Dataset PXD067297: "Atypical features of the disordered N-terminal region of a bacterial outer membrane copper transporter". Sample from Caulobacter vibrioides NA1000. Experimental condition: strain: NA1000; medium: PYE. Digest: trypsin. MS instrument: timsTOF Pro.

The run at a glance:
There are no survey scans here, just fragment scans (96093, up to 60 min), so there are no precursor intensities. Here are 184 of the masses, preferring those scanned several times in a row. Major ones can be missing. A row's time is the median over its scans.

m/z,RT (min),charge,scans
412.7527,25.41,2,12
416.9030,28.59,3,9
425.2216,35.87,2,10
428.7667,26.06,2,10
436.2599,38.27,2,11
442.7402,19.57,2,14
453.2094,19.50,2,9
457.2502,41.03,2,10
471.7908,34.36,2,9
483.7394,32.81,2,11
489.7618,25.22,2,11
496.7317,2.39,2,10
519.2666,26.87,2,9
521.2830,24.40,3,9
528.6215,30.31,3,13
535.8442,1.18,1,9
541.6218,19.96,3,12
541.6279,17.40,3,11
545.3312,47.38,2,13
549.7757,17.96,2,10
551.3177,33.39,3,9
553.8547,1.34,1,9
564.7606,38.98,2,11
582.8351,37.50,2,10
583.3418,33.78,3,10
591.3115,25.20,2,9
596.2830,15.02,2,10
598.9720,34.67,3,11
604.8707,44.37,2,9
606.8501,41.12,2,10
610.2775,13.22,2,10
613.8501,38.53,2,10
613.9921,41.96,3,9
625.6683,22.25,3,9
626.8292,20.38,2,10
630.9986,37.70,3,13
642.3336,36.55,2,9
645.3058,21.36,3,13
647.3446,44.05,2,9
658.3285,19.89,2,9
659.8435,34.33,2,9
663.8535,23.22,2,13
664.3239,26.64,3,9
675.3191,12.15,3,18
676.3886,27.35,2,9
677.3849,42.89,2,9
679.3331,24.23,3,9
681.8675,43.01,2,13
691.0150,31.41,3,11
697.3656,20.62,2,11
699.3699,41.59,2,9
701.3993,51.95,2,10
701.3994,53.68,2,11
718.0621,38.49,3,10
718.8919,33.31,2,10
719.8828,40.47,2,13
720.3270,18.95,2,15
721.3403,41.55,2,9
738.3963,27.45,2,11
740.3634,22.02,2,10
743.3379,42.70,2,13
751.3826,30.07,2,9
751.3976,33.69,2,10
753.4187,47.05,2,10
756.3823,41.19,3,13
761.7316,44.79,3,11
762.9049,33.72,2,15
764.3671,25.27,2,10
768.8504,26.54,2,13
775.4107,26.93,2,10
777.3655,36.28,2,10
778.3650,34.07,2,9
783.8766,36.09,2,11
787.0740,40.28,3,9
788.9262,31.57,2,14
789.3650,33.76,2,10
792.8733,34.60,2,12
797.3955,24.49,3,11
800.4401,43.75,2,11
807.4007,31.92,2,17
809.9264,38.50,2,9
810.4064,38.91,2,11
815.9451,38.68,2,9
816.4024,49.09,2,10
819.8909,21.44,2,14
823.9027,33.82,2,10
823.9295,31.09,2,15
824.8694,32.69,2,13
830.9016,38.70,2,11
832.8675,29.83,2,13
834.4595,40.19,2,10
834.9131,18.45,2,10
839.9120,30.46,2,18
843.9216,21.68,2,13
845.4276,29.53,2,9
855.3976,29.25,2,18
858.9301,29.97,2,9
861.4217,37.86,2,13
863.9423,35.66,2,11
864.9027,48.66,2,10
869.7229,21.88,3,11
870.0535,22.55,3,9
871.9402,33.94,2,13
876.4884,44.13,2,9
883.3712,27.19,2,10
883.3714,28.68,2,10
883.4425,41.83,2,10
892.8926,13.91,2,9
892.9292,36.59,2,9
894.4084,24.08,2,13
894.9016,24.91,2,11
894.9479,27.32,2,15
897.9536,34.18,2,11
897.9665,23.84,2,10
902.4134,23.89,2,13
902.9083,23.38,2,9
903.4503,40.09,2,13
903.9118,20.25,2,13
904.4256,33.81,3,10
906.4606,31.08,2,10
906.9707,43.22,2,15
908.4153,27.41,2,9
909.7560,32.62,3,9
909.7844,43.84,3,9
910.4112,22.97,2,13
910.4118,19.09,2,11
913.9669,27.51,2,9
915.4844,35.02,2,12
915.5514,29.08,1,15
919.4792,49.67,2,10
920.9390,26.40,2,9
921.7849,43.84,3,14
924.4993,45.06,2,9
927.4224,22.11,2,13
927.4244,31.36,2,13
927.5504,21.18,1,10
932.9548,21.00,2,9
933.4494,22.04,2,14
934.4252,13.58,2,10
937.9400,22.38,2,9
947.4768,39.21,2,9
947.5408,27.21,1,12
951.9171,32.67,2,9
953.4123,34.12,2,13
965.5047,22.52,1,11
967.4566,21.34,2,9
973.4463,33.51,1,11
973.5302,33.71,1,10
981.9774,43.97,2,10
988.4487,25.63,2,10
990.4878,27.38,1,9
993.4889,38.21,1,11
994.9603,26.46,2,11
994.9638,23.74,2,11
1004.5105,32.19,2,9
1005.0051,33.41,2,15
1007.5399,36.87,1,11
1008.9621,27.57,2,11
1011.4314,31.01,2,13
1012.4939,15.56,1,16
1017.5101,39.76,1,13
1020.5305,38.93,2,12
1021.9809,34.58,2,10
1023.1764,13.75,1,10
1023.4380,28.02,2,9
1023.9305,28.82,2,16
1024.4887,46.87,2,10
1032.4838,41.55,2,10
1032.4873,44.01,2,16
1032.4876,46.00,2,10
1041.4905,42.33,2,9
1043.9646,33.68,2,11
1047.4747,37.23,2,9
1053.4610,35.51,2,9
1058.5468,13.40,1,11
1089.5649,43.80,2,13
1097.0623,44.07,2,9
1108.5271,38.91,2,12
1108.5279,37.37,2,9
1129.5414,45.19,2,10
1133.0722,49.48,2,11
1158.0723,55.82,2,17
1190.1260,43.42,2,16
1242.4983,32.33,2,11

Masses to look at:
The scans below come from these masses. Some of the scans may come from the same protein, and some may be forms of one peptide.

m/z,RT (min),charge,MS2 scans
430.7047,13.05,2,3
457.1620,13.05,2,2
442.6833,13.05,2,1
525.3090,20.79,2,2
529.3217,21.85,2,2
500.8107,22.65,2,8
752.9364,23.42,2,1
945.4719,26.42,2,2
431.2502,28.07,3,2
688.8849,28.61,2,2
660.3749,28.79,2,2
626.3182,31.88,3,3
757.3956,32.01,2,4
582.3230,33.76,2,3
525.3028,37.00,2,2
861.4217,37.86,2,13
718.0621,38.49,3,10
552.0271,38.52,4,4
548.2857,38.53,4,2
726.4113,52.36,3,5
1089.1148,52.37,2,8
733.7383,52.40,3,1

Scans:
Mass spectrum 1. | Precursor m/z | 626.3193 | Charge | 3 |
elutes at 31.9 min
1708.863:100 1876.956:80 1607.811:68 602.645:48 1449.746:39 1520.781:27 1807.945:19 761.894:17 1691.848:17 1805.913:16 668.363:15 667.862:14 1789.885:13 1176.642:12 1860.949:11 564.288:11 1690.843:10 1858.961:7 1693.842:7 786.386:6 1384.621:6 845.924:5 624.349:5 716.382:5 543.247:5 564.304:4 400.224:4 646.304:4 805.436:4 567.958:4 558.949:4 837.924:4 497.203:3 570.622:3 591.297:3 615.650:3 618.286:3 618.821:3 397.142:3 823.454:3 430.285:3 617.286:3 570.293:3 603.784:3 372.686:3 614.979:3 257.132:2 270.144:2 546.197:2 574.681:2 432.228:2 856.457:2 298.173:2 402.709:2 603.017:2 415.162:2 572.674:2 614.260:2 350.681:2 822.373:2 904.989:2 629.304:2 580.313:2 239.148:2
Candidate: APTSADSALFLSNGDVRR (99%)
Source protein: TonB-dependent receptor (CCNA_02910, A0A0H3CBS1)
Peaks accounted for: 1708.86: y(16), 1876.96: precursor, 1607.81: y(15), 602.65: y(17)^3, 1449.75: y(13), 1520.78: y(14), 1691.85: y(16)-NH3, 1805.91: y(17), 668.36: y(12)^2 isotope, 667.86: y(12)^2, 1176.64: y(10), 1690.84: y(16)-H2O, 786.39: y(7)-NH3, 845.92: y(16)-H2O^2, 624.35: y(11)^2, 716.38: y(6), 543.25: b(6), 570.62: y(16)^3 isotope, 430.29: y(3), 570.29: y(16)^3, 270.14: b(3), 580.31: y(10)-NH3^2

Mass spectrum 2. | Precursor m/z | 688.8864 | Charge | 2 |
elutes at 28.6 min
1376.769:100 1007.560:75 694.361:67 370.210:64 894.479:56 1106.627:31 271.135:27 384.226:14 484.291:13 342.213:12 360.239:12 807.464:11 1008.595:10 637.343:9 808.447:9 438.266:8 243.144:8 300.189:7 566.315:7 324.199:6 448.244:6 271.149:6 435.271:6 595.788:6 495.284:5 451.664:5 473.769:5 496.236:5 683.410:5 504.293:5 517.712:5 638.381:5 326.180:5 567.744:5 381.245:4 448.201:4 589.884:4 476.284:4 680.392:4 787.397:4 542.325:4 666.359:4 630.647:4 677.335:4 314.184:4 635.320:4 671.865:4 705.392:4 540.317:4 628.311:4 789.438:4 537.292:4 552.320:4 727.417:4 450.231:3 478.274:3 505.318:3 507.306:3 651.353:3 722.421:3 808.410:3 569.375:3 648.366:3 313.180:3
Candidate: GNVVLSLGYNK(+57.02)R (75%)
Source protein: TonB-dependent receptor (CCNA_02910, A0A0H3CBS1), if the peptide is right
Peaks accounted for: 1376.77: precursor, 1007.56: y(8), 694.36: y(5), 370.21: b(4), 894.48: y(7), 1106.63: y(9), 271.14: b(3), 342.21: a(4), 360.24: y(2), 637.34: y(4), 243.14: a(3), 495.28: y(8)-H2O^2, 683.41: b(7), 504.29: y(8)^2, 677.34: y(5)-NH3, 552.32: b(6)-H2O, 722.42: b(8)-H2O

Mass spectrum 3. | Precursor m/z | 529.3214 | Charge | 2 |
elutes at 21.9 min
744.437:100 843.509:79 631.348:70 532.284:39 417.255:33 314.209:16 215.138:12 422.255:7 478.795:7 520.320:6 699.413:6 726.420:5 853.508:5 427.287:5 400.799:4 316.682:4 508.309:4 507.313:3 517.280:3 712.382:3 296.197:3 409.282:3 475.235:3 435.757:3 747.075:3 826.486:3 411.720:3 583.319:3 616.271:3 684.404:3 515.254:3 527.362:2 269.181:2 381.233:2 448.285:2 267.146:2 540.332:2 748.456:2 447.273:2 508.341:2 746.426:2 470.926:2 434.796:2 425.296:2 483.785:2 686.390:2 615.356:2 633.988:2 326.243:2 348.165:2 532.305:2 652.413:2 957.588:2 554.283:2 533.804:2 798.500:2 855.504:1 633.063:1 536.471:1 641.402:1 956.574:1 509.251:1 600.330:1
Candidate: TLVLVDGK(+57.02)R (70%)
Source protein: TonB-dependent receptor (CCNA_02910, A0A0H3CBS1), if the peptide is right
Peaks accounted for: 744.44: y(6), 843.51: y(7), 631.35: y(5), 532.28: y(4), 417.26: y(3), 314.21: b(3), 215.14: b(2), 422.26: y(7)^2, 478.80: y(8)^2, 520.32: precursor-H2O^2, 726.42: y(6)-H2O, 427.29: b(4), 296.20: b(3)-H2O, 409.28: b(4)-H2O, 826.49: y(7)-NH3, 515.25: y(4)-NH3, 508.34: b(5)-H2O, 326.24: internal-LVL, 956.57: y(8)

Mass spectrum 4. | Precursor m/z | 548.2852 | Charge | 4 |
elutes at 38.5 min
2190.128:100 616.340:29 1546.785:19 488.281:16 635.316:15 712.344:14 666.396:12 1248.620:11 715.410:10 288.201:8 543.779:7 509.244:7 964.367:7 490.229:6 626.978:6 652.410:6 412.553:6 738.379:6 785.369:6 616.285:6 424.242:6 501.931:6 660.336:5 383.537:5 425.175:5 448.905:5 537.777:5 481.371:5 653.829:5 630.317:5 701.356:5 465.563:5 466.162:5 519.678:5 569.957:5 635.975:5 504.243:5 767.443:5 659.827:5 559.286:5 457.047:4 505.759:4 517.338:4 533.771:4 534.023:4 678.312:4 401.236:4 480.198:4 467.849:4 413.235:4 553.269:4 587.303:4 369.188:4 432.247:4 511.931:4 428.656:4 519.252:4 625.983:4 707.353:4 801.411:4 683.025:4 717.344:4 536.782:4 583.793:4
Candidate: unassigned

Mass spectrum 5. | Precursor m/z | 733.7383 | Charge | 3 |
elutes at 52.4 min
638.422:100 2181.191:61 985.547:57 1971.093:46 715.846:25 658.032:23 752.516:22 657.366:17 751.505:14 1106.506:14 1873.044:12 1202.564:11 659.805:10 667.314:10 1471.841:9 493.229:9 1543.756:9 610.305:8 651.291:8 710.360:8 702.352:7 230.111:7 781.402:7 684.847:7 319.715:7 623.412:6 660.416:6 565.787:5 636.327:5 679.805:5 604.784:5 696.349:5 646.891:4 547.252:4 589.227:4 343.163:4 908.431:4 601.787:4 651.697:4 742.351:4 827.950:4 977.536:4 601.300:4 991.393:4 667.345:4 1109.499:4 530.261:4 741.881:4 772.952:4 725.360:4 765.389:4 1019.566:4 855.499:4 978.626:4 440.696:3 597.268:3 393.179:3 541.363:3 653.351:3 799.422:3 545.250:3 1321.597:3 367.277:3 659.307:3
Candidate: QTPTTQAGSVDLNLIPPALIK with a sodium ion in place of a proton (+21.982 Da); the site is not settled (40%)
Source protein: TonB-dependent receptor (CCNA_02910, A0A0H3CBS1), if the peptide is right
Peaks accounted for: 638.42: y(6), 985.55: y(19)^2, 657.37: y(19)^3, 751.51: y(7), 1873.04: y(18), 1471.84: y(14), 1543.76: b(15)-H2O, 230.11: b(2), 319.72: y(6)^2, 978.63: y(9), 541.36: y(5)

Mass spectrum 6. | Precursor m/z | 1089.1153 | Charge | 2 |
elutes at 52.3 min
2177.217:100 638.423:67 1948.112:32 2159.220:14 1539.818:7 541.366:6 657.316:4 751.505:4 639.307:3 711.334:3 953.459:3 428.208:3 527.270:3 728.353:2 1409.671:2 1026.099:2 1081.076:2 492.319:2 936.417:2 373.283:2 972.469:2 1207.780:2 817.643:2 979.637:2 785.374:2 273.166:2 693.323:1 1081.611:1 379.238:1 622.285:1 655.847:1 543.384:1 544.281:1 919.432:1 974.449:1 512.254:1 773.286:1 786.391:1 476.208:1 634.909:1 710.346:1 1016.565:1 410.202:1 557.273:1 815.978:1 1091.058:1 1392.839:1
Candidate: QTPTTQAGSVDLNLIPPALIK (90%)
Source protein: TonB-dependent receptor (CCNA_02910, A0A0H3CBS1)
Peaks accounted for: 2177.22: precursor, 638.42: y(6), 1948.11: y(19), 1539.82: b(15), 541.37: y(5), 657.32: b(6), 751.51: y(7), 639.31: b(6)-H2O, 711.33: b(7)-NH3, 953.46: b(10)-H2O, 428.21: b(4), 728.35: b(7), 1409.67: b(14)-NH3, 492.32: internal-PPALI, 373.28: y(3), 785.37: b(8), 710.35: b(7)-H2O, 1016.57: y(20)-NH3^2, 410.20: b(4)-H2O, 815.98: y(16)-H2O^2, 1392.84: y(13)

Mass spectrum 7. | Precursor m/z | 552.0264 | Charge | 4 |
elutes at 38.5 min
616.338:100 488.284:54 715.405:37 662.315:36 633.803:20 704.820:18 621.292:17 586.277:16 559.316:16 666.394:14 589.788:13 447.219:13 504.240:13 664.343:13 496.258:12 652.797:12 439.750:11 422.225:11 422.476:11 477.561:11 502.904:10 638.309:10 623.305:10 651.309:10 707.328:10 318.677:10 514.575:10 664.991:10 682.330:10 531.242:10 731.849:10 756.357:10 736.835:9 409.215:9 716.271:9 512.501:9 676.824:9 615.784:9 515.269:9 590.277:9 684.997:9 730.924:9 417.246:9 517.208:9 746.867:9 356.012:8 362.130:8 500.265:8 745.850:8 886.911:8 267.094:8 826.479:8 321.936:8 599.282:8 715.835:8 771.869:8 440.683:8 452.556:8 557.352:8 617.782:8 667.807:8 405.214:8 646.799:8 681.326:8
Candidate: IARPDLTSSSPIAQVGAAELR with an iron(III) ion in place of three protons (+52.911 Da); the site is not settled (40%)
Source protein: TonB-dependent receptor (CCNA_02910, A0A0H3CBS1), if the peptide is right
Peaks accounted for: 616.34: y(6), 488.28: y(4), 715.41: y(7), 559.32: y(5), 736.84: b(14)-H2O^2, 417.25: y(3), 745.85: b(14)^2

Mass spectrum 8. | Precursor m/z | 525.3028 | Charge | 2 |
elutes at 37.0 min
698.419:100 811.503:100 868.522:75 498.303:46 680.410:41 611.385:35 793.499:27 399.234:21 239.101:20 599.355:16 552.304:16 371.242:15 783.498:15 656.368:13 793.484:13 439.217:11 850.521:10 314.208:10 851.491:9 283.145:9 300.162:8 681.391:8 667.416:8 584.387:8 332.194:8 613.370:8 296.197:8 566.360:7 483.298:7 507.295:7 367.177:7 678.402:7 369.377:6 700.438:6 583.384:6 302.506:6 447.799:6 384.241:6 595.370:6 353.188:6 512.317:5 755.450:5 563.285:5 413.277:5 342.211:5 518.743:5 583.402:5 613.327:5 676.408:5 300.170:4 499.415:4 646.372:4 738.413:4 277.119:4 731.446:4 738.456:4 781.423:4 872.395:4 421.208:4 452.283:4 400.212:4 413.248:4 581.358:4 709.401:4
Candidate: KGNVVLSLGY (99%)
Source protein: TonB-dependent receptor (CCNA_02910, A0A0H3CBS1)
Peaks accounted for: 698.42: b(7), 811.50: b(8), 868.52: b(9), 498.30: b(5), 680.41: b(7)-H2O, 611.39: b(6), 793.50: b(8)-H2O, 399.23: b(4), 239.10: y(2), 552.30: y(5), 371.24: a(4), 439.22: y(4), 850.52: b(9)-H2O, 314.21: internal-LSL, 851.49: b(9)-NH3, 681.39: b(7)-NH3, 296.20: internal-LSL-H2O, 413.28: internal-VLSL, 300.17: b(3), 421.21: y(4)-H2O

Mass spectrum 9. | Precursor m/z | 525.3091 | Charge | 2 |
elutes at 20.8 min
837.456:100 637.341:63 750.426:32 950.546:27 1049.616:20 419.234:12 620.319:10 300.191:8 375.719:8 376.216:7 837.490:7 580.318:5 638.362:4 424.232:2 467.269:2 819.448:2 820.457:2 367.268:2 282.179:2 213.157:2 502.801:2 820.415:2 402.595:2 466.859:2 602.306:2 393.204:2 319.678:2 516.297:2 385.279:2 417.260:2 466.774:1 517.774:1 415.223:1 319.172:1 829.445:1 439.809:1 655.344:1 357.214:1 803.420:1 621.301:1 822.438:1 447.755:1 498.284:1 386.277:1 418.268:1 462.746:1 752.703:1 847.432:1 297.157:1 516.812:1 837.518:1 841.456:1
Candidate: VLSLGYNKR (99%)
Source protein: TonB-dependent receptor (CCNA_02910, A0A0H3CBS1)
Peaks accounted for: 837.46: y(7), 637.34: y(5), 750.43: y(6), 950.55: y(8), 419.23: y(7)^2, 620.32: y(5)-NH3, 300.19: b(3), 375.72: y(6)^2, 580.32: y(4), 467.27: y(8)-NH3^2, 819.45: y(7)-H2O, 820.46: y(7)-H2O isotope, 282.18: b(3)-H2O, 213.16: b(2), 820.42: y(7)-NH3, 516.30: precursor-H2O^2, 417.26: y(3), 466.77: y(8)-H2O^2, 319.17: y(5)^2

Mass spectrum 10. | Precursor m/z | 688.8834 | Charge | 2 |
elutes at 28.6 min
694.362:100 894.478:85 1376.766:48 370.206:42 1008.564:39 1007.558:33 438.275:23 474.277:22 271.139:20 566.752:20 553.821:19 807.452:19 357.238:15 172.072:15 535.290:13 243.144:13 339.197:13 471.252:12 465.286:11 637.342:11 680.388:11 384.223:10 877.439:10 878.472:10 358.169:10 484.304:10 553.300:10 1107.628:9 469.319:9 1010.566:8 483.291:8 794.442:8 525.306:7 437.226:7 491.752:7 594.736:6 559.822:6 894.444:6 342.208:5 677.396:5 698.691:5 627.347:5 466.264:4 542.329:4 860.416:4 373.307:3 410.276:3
Candidate: GNVVLSLGYNK(+57.02)R (70%)
Source protein: TonB-dependent receptor (CCNA_02910, A0A0H3CBS1), if the peptide is right
Peaks accounted for: 694.36: y(5), 894.48: y(7), 1376.77: precursor, 370.21: b(4), 1008.56: y(8) isotope, 1007.56: y(8), 474.28: y(3), 271.14: b(3), 553.82: y(9)^2, 807.45: y(6), 172.07: b(2), 243.14: a(3), 465.29: b(5)-H2O, 637.34: y(4), 553.30: b(6)-NH3, 483.29: b(5), 466.26: b(5)-NH3

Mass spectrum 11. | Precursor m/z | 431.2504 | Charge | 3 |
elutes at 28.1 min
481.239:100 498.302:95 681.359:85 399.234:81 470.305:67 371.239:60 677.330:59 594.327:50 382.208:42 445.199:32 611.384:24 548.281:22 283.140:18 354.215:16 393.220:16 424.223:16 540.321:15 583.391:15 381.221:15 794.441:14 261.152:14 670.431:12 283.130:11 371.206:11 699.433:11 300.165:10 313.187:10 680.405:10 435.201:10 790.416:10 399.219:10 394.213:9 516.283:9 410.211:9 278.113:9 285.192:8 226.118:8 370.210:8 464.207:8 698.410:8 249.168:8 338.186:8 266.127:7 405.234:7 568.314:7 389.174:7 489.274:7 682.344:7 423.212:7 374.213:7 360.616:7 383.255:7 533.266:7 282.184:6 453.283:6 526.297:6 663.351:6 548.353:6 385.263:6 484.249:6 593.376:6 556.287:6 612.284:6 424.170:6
Relative to scan 8, the neutral mass is about 242.14 Da heavier. Shared peaks include that scan's b(3), b(4), b(5), b(6) and b(7). Moved by the same mass: that scan's y(2) to 481.24 (y(4) here), y(4) to 681.36 (y(6) here), y(5) to 794.44 (y(7) here).
Candidate: KGNVVLSLGYNK (99%)
Source protein: TonB-dependent receptor (CCNA_02910, A0A0H3CBS1)
Peaks accounted for: 481.24: y(4), 498.30: b(5), 681.36: y(6), 399.23: b(4), 470.31: a(5), 371.24: a(4), 594.33: y(5), 382.21: b(4)-NH3, 611.38: b(6), 283.14: b(3)-NH3, 424.22: y(3), 583.39: a(6), 381.22: b(4)-H2O, 794.44: y(7), 261.15: y(2), 300.17: b(3), 313.19: internal-NVV, 680.41: b(7)-H2O, 278.11: internal-YN, 370.21: internal-GNVV, 464.21: y(4)-NH3, 698.41: b(7), 663.35: y(6)-H2O, 593.38: b(6)-H2O

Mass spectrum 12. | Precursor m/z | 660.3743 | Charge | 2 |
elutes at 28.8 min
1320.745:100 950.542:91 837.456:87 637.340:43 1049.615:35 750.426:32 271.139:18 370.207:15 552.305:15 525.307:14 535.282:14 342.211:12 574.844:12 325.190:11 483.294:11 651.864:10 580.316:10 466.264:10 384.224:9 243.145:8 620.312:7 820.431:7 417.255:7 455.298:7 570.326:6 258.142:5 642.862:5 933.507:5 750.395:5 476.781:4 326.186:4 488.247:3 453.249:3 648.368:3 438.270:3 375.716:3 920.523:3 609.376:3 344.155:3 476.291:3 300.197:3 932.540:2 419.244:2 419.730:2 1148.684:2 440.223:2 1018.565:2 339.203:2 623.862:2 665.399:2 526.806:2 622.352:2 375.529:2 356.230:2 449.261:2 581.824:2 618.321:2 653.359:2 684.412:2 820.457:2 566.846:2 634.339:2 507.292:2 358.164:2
Against scan 9, the neutral mass is about 270.13 Da heavier. Recurring here: that scan's y(3), y(4), y(5), y(6), y(6)^2, y(7) and y(8). Shifted by that mass: scan 9's b(2) to 483.29 (b(5) here), b(3) to 570.33 (b(6) here).
Candidate: GNVVLSLGYNKR (99%)
Source protein: TonB-dependent receptor (CCNA_02910, A0A0H3CBS1)
Peaks accounted for: 950.54: y(8), 837.46: y(7), 637.34: y(5), 1049.62: y(9), 750.43: y(6), 271.14: b(3), 370.21: b(4), 552.31: b(6)-H2O, 525.31: y(9)^2, 342.21: a(4), 574.84: y(10)^2, 483.29: b(5), 651.86: precursor-NH3^2, 580.32: y(4), 466.26: b(5)-NH3, 243.15: a(3), 620.31: y(5)-NH3, 820.43: y(7)-NH3, 417.26: y(3), 455.30: a(5), 570.33: b(6), 258.14: internal-SLG, 933.51: y(8)-NH3, 375.72: y(6)^2, 932.54: y(8)-H2O, 1148.68: y(10), 665.40: b(7)-H2O

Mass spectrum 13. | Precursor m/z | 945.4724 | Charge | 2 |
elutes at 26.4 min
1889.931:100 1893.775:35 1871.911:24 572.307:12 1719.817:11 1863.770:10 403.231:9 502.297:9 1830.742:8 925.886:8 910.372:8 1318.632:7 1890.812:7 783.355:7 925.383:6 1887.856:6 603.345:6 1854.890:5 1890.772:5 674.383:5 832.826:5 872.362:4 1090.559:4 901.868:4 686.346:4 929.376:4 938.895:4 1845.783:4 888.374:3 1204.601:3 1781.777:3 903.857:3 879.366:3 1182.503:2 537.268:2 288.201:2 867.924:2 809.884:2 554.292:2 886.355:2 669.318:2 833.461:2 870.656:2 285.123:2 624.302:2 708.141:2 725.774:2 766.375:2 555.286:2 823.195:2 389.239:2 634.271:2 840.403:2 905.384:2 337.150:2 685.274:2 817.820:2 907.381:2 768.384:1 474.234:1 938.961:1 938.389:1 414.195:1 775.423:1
Candidate: GITSNVNNGSNGTATVDLR (99%)
Source protein: TonB-dependent receptor (CCNA_02910, A0A0H3CBS1)
Peaks accounted for: 1889.93: precursor, 572.31: b(6), 1719.82: y(17), 403.23: y(3), 502.30: y(4), 1318.63: y(13), 783.36: b(8)-NH3, 603.35: y(5), 674.38: y(6), 1090.56: y(11), 686.35: b(7), 1204.60: y(12), 537.27: y(11)-NH3^2, 288.20: y(2), 809.88: y(16)^2, 554.29: b(6)-H2O, 669.32: b(7)-NH3, 766.38: y(15)^2, 555.29: b(6)-NH3, 775.42: y(7)

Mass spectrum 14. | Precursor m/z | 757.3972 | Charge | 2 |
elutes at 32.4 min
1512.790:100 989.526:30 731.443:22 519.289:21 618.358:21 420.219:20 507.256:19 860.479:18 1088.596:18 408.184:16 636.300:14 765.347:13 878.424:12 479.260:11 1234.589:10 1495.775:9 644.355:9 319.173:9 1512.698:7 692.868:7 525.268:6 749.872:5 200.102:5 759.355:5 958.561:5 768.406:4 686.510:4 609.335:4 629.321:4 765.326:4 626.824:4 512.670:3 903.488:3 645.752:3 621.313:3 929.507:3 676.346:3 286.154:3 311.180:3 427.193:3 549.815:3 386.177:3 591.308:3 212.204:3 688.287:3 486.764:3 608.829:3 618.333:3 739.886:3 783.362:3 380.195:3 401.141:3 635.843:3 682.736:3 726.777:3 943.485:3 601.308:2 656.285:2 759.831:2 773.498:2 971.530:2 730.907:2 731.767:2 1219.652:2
Candidate: EPAQVEEIVVTGSR (99%)
Source protein: TonB-dependent receptor (CCNA_02910, A0A0H3CBS1)
Peaks accounted for: 989.53: y(9), 731.44: y(7), 519.29: y(5), 618.36: y(6), 420.22: y(4), 507.26: b(5)-H2O, 860.48: y(8), 1088.60: y(10), 408.18: b(4)-H2O, 636.30: b(6)-H2O, 765.35: b(7)-H2O, 878.42: b(8)-H2O, 644.36: y(12)^2, 319.17: y(3), 692.87: y(13)^2, 525.27: b(5), 200.10: internal-AQ, 608.83: y(11)^2, 783.36: b(7), 635.84: y(12)-NH3^2

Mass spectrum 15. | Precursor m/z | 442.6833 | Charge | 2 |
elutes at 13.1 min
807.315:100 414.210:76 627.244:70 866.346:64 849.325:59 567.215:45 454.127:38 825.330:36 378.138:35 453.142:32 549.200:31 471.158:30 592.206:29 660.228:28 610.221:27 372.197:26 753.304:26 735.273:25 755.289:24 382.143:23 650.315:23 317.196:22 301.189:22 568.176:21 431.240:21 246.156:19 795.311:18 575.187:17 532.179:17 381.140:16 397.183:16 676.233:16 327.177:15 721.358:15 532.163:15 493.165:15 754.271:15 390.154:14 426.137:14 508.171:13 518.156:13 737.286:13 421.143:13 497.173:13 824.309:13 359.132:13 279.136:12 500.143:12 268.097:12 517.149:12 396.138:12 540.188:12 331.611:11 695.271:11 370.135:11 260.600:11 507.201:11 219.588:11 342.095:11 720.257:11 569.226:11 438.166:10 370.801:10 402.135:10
Candidate: AWGDNAAR + an aluminium ion in place of three protons (+23.958 Da) (site open) (90%)
Source protein: TonB-dependent receptor (CCNA_02910, A0A0H3CBS1)
Peaks accounted for: 414.21: y(4)-NH3, 627.24: y(6), 454.13: b(4), 610.22: y(6)-NH3, 317.20: y(3), 568.18: b(5), 431.24: y(4), 246.16: y(2), 795.31: y(7)-H2O, 426.14: a(4)

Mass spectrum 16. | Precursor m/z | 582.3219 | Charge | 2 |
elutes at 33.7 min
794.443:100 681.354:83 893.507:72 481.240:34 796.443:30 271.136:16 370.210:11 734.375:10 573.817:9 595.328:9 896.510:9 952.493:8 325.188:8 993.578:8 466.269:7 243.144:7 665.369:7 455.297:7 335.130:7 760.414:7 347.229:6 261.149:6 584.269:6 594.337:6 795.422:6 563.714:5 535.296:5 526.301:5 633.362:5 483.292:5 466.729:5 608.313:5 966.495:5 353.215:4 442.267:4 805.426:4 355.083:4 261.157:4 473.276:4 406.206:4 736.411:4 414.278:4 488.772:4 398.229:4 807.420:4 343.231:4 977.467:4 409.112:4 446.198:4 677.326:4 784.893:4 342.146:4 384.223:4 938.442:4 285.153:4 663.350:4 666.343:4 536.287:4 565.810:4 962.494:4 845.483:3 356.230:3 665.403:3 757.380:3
Against scan 11, the neutral mass is about 128.10 Da lighter. Shared peaks include scan 11's y(2), y(4), y(6) and y(7). Moved by the same mass: that scan's b(4) to 271.14 (b(3) here), b(5) to 370.21 (b(4) here), b(6) to 483.29 (b(5) here).
Candidate: GNVVLSLGYNK (99%)
Source protein: TonB-dependent receptor (CCNA_02910, A0A0H3CBS1)
Peaks accounted for: 794.44: y(7), 681.35: y(6), 893.51: y(8), 481.24: y(4), 271.14: b(3), 370.21: b(4), 573.82: precursor-NH3^2, 466.27: b(5)-NH3, 243.14: a(3), 455.30: a(5), 483.29: b(5), 261.16: y(2), 406.21: y(3)-H2O, 663.35: y(6)-H2O, 665.40: b(7)-H2O

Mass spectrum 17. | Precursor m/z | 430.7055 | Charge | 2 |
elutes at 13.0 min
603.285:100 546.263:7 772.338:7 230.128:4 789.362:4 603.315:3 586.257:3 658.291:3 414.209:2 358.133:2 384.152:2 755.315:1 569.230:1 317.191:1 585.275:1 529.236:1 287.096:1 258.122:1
Candidate: AWGDNAAR (99%)
Source protein: TonB-dependent receptor (CCNA_02910, A0A0H3CBS1)
Peaks accounted for: 603.29: y(6), 546.26: y(5), 772.34: y(7)-NH3, 230.13: a(2), 789.36: y(7), 586.26: y(6)-NH3, 414.21: y(4)-NH3, 358.13: internal-GDNA, 317.19: y(3), 585.28: y(6)-H2O, 529.24: y(5)-NH3, 287.10: internal-GDN, 258.12: b(2)

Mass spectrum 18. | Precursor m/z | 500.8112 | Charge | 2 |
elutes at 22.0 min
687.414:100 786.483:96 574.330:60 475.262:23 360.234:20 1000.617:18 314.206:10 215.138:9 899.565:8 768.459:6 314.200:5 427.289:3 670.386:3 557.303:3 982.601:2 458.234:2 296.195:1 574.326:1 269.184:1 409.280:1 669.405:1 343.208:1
Candidate: TLVLVDGKR (99%)
Source protein: TonB-dependent receptor (CCNA_02910, A0A0H3CBS1)
Peaks accounted for: 687.41: y(6), 786.48: y(7), 574.33: y(5), 475.26: y(4), 360.23: y(3), 1000.62: precursor, 314.21: b(3), 215.14: b(2), 899.57: y(8), 427.29: b(4), 670.39: y(6)-NH3, 557.30: y(5)-NH3, 458.23: y(4)-NH3, 296.20: b(3)-H2O, 409.28: b(4)-H2O, 669.41: y(6)-H2O, 343.21: y(3)-NH3

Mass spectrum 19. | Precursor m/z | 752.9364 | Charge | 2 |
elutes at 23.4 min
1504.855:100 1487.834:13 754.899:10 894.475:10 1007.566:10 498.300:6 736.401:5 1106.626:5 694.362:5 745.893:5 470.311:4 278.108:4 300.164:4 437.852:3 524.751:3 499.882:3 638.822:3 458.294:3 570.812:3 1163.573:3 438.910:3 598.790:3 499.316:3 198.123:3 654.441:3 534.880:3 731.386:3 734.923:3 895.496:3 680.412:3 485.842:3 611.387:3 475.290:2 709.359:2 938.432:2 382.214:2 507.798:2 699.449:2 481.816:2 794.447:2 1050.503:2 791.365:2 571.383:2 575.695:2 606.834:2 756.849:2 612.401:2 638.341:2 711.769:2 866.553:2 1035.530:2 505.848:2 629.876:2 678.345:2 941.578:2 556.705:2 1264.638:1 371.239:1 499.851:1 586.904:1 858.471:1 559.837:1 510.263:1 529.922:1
Candidate: KGNVVLSLGYNK(+57.02)R (35%)
Source protein: TonB-dependent receptor (CCNA_02910, A0A0H3CBS1), if the peptide is right
Peaks accounted for: 1504.86: precursor, 894.48: y(7), 1007.57: y(8), 498.30: b(5), 1106.63: y(9), 694.36: y(5), 300.16: b(3), 680.41: b(7)-H2O, 611.39: b(6), 382.21: b(4)-NH3

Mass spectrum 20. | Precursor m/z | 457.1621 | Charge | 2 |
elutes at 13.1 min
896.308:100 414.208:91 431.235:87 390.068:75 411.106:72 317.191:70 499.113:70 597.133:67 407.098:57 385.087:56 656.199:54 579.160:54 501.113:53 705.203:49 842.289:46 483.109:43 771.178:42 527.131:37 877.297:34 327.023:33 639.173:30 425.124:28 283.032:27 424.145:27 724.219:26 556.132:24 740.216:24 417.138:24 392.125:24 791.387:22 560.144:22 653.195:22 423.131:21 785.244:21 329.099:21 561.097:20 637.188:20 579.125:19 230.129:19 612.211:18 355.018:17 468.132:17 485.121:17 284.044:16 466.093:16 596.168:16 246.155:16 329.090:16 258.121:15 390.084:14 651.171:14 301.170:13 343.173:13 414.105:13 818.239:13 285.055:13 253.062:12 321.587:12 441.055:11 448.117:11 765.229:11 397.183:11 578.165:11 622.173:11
Against scan 17, this peptide measures about 52.91 Da heavier. Shared peaks include scan 17's b(2) and y(3). Shifted by that mass: scan 17's y(6) to 656.20, y(7) to 842.29.
Candidate: AWGDNAAR with an iron(III) ion in place of three protons (+52.911 Da); the site is not settled (90%)
Source protein: TonB-dependent receptor (CCNA_02910, A0A0H3CBS1)
Peaks accounted for: 414.21: y(4)-NH3, 431.24: y(4), 317.19: y(3), 597.13: b(5), 656.20: y(6), 842.29: y(7), 639.17: y(6)-NH3, 579.13: b(5)-H2O, 230.13: a(2), 246.16: y(2), 258.12: b(2)

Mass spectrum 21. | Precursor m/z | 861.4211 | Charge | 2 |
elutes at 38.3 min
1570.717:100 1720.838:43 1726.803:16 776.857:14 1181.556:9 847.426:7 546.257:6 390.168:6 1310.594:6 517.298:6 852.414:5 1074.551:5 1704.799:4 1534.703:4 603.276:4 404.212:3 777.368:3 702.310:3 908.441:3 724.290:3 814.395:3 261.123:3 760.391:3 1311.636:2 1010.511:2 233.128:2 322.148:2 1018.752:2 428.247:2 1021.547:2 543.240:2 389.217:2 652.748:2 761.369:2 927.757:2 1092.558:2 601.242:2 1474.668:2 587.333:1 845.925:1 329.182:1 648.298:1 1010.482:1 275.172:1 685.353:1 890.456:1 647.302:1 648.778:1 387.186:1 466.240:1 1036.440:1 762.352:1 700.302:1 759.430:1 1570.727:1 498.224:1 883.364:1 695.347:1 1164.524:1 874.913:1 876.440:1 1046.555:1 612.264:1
Candidate: APTSADSALFLSN(+0.98)GDVR (35%)
Source protein: TonB-dependent receptor (CCNA_02910, A0A0H3CBS1), if the peptide is right
Peaks accounted for: 852.41: precursor-H2O^2, 1074.55: b(11), 777.37: y(15)^2, 908.44: y(8), 814.40: b(9), 1021.55: y(9), 543.24: b(6), 389.22: y(3), 761.37: y(7), 1092.56: y(10), 648.30: y(6), 1046.56: a(11), 612.26: b(7)-H2O

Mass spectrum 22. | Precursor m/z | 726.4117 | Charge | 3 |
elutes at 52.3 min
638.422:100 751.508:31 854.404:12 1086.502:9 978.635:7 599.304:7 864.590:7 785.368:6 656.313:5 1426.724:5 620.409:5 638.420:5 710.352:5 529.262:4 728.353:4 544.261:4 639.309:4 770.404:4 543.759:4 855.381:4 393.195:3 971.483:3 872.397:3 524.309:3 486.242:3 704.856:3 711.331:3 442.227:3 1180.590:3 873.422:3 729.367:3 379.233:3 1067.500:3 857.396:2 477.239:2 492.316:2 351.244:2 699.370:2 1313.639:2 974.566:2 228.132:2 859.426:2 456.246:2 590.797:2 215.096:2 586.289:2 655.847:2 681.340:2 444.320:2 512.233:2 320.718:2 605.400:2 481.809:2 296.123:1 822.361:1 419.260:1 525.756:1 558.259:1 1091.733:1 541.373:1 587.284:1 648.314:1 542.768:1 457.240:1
Same neutral mass as scan 6, at another charge and at about the same time. Recurring here: that scan's b(7), b(8), y(5), y(6) and y(7).
Candidate: QTPTTQAGSVDLNLIPPALIK (99%)
Source protein: TonB-dependent receptor (CCNA_02910, A0A0H3CBS1)
Peaks accounted for: 638.42: y(6), 751.51: y(7), 854.40: b(9)-H2O, 1086.50: b(11), 978.64: y(9), 864.59: y(8), 785.37: b(8), 1426.72: b(14), 710.35: b(7)-H2O, 529.26: b(5), 728.35: b(7), 639.31: b(6)-H2O, 855.38: b(9)-NH3, 971.48: b(10), 872.40: b(9), 711.33: b(7)-NH3, 442.23: internal-VDLN, 379.23: internal-IPPA, 492.32: internal-PPALI, 1313.64: b(13), 974.57: y(19)^2, 228.13: internal-LN, 456.25: internal-DLNL, 444.32: y(4), 512.23: b(5)-NH3, 1091.73: y(10), 541.37: y(5)

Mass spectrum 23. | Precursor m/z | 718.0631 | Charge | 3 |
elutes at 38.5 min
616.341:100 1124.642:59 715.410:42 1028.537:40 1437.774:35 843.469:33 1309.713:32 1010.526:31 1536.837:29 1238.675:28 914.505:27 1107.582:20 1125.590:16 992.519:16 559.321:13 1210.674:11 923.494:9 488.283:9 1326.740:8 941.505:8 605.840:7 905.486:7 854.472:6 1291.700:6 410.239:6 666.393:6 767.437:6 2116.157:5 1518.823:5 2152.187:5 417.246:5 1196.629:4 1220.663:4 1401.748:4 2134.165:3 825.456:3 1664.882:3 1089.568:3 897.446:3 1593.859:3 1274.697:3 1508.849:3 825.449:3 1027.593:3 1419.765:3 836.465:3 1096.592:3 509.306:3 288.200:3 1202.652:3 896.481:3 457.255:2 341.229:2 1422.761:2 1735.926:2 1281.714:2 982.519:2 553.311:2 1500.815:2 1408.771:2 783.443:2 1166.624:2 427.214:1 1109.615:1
Candidate: IARPDLTSSSPIAQVGAAELR (99%)
Source protein: TonB-dependent receptor (CCNA_02910, A0A0H3CBS1)
Peaks accounted for: 616.34: y(6), 1124.64: y(11), 715.41: y(7), 1028.54: b(10), 1437.77: b(14), 843.47: y(8), 1309.71: b(13), 1010.53: b(10)-H2O, 1536.84: b(15), 1238.68: b(12), 914.51: y(9), 1107.58: b(11)-H2O, 1125.59: b(11), 559.32: y(5), 1210.67: a(12), 923.49: b(9)-H2O, 488.28: y(4), 941.51: b(9), 854.47: b(8), 1291.70: b(13)-H2O, 410.24: internal-PIAQ, 666.39: b(6), 767.44: b(7), 1518.82: b(15)-H2O, 417.25: y(3), 1220.66: b(12)-H2O, 825.46: y(8)-H2O, 1664.88: b(17), 1593.86: b(16), 1508.85: a(15), 1027.59: y(10), 1419.77: b(14)-H2O, 836.47: b(8)-H2O, 509.31: internal-PIAQV, 288.20: y(2), 341.23: b(3), 1735.93: b(18), 1281.71: a(13), 553.31: b(5)

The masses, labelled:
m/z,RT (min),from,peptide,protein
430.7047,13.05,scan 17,AWGDNAAR,TonB-dependent receptor (A0A0H3CBS1)
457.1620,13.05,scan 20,"AWGDNAAR and an iron(III) ion in place of three protons (+52.911 Da), position not fixed by the fragments",TonB-dependent receptor (A0A0H3CBS1)
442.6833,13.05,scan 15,AWGDNAAR with an aluminium ion in place of three protons (+23.958 Da); the site is not settled,TonB-dependent receptor (A0A0H3CBS1)
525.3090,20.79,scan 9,VLSLGYNKR,TonB-dependent receptor (A0A0H3CBS1)
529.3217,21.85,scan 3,TLVLVDGK(+57.02)R (uncertain),"TonB-dependent receptor (A0A0H3CBS1), if the peptide is right"
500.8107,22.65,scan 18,TLVLVDGKR,TonB-dependent receptor (A0A0H3CBS1)
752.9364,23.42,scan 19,KGNVVLSLGYNK(+57.02)R (only a guess),"TonB-dependent receptor (A0A0H3CBS1), if the peptide is right"
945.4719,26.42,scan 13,GITSNVNNGSNGTATVDLR,TonB-dependent receptor (A0A0H3CBS1)
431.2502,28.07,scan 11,KGNVVLSLGYNK,TonB-dependent receptor (A0A0H3CBS1)
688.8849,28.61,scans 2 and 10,GNVVLSLGYNK(+57.02)R (uncertain),"TonB-dependent receptor (A0A0H3CBS1), if the peptide is right"
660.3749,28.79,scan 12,GNVVLSLGYNKR,TonB-dependent receptor (A0A0H3CBS1)
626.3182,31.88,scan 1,APTSADSALFLSNGDVRR,TonB-dependent receptor (A0A0H3CBS1)
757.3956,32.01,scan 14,EPAQVEEIVVTGSR,TonB-dependent receptor (A0A0H3CBS1)
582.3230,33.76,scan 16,GNVVLSLGYNK,TonB-dependent receptor (A0A0H3CBS1)
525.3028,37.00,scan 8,KGNVVLSLGY,TonB-dependent receptor (A0A0H3CBS1)
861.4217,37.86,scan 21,APTSADSALFLSN(+0.98)GDVR (only a guess),"TonB-dependent receptor (A0A0H3CBS1), if the peptide is right"
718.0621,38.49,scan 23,IARPDLTSSSPIAQVGAAELR,TonB-dependent receptor (A0A0H3CBS1)
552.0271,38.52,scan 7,IARPDLTSSSPIAQVGAAELR + an iron(III) ion in place of three protons (+52.911 Da) (site open) (only a guess),"TonB-dependent receptor (A0A0H3CBS1), if the peptide is right"
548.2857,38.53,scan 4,no label,-
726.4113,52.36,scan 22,QTPTTQAGSVDLNLIPPALIK,TonB-dependent receptor (A0A0H3CBS1)
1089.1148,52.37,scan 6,QTPTTQAGSVDLNLIPPALIK,TonB-dependent receptor (A0A0H3CBS1)
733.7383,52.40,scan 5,"QTPTTQAGSVDLNLIPPALIK, carrying a sodium ion in place of a proton (+21.982 Da) at an undetermined site (only a guess)","TonB-dependent receptor (A0A0H3CBS1), if the peptide is right"

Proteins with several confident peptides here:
- Scans 1, 6, 8, 9, 11, 12, 13, 14, 15, 16, 17, 18, 20, 22 and 23: 12 peptides of TonB-dependent receptor (CCNA_02910, A0A0H3CBS1). These scans cover residues 34-68, 88-106, 113-142, 206-218, 233-240 and 273-290 of its 979 residues. Scans 2, 3, 5, 7, 10, 19 and 21 may belong here too.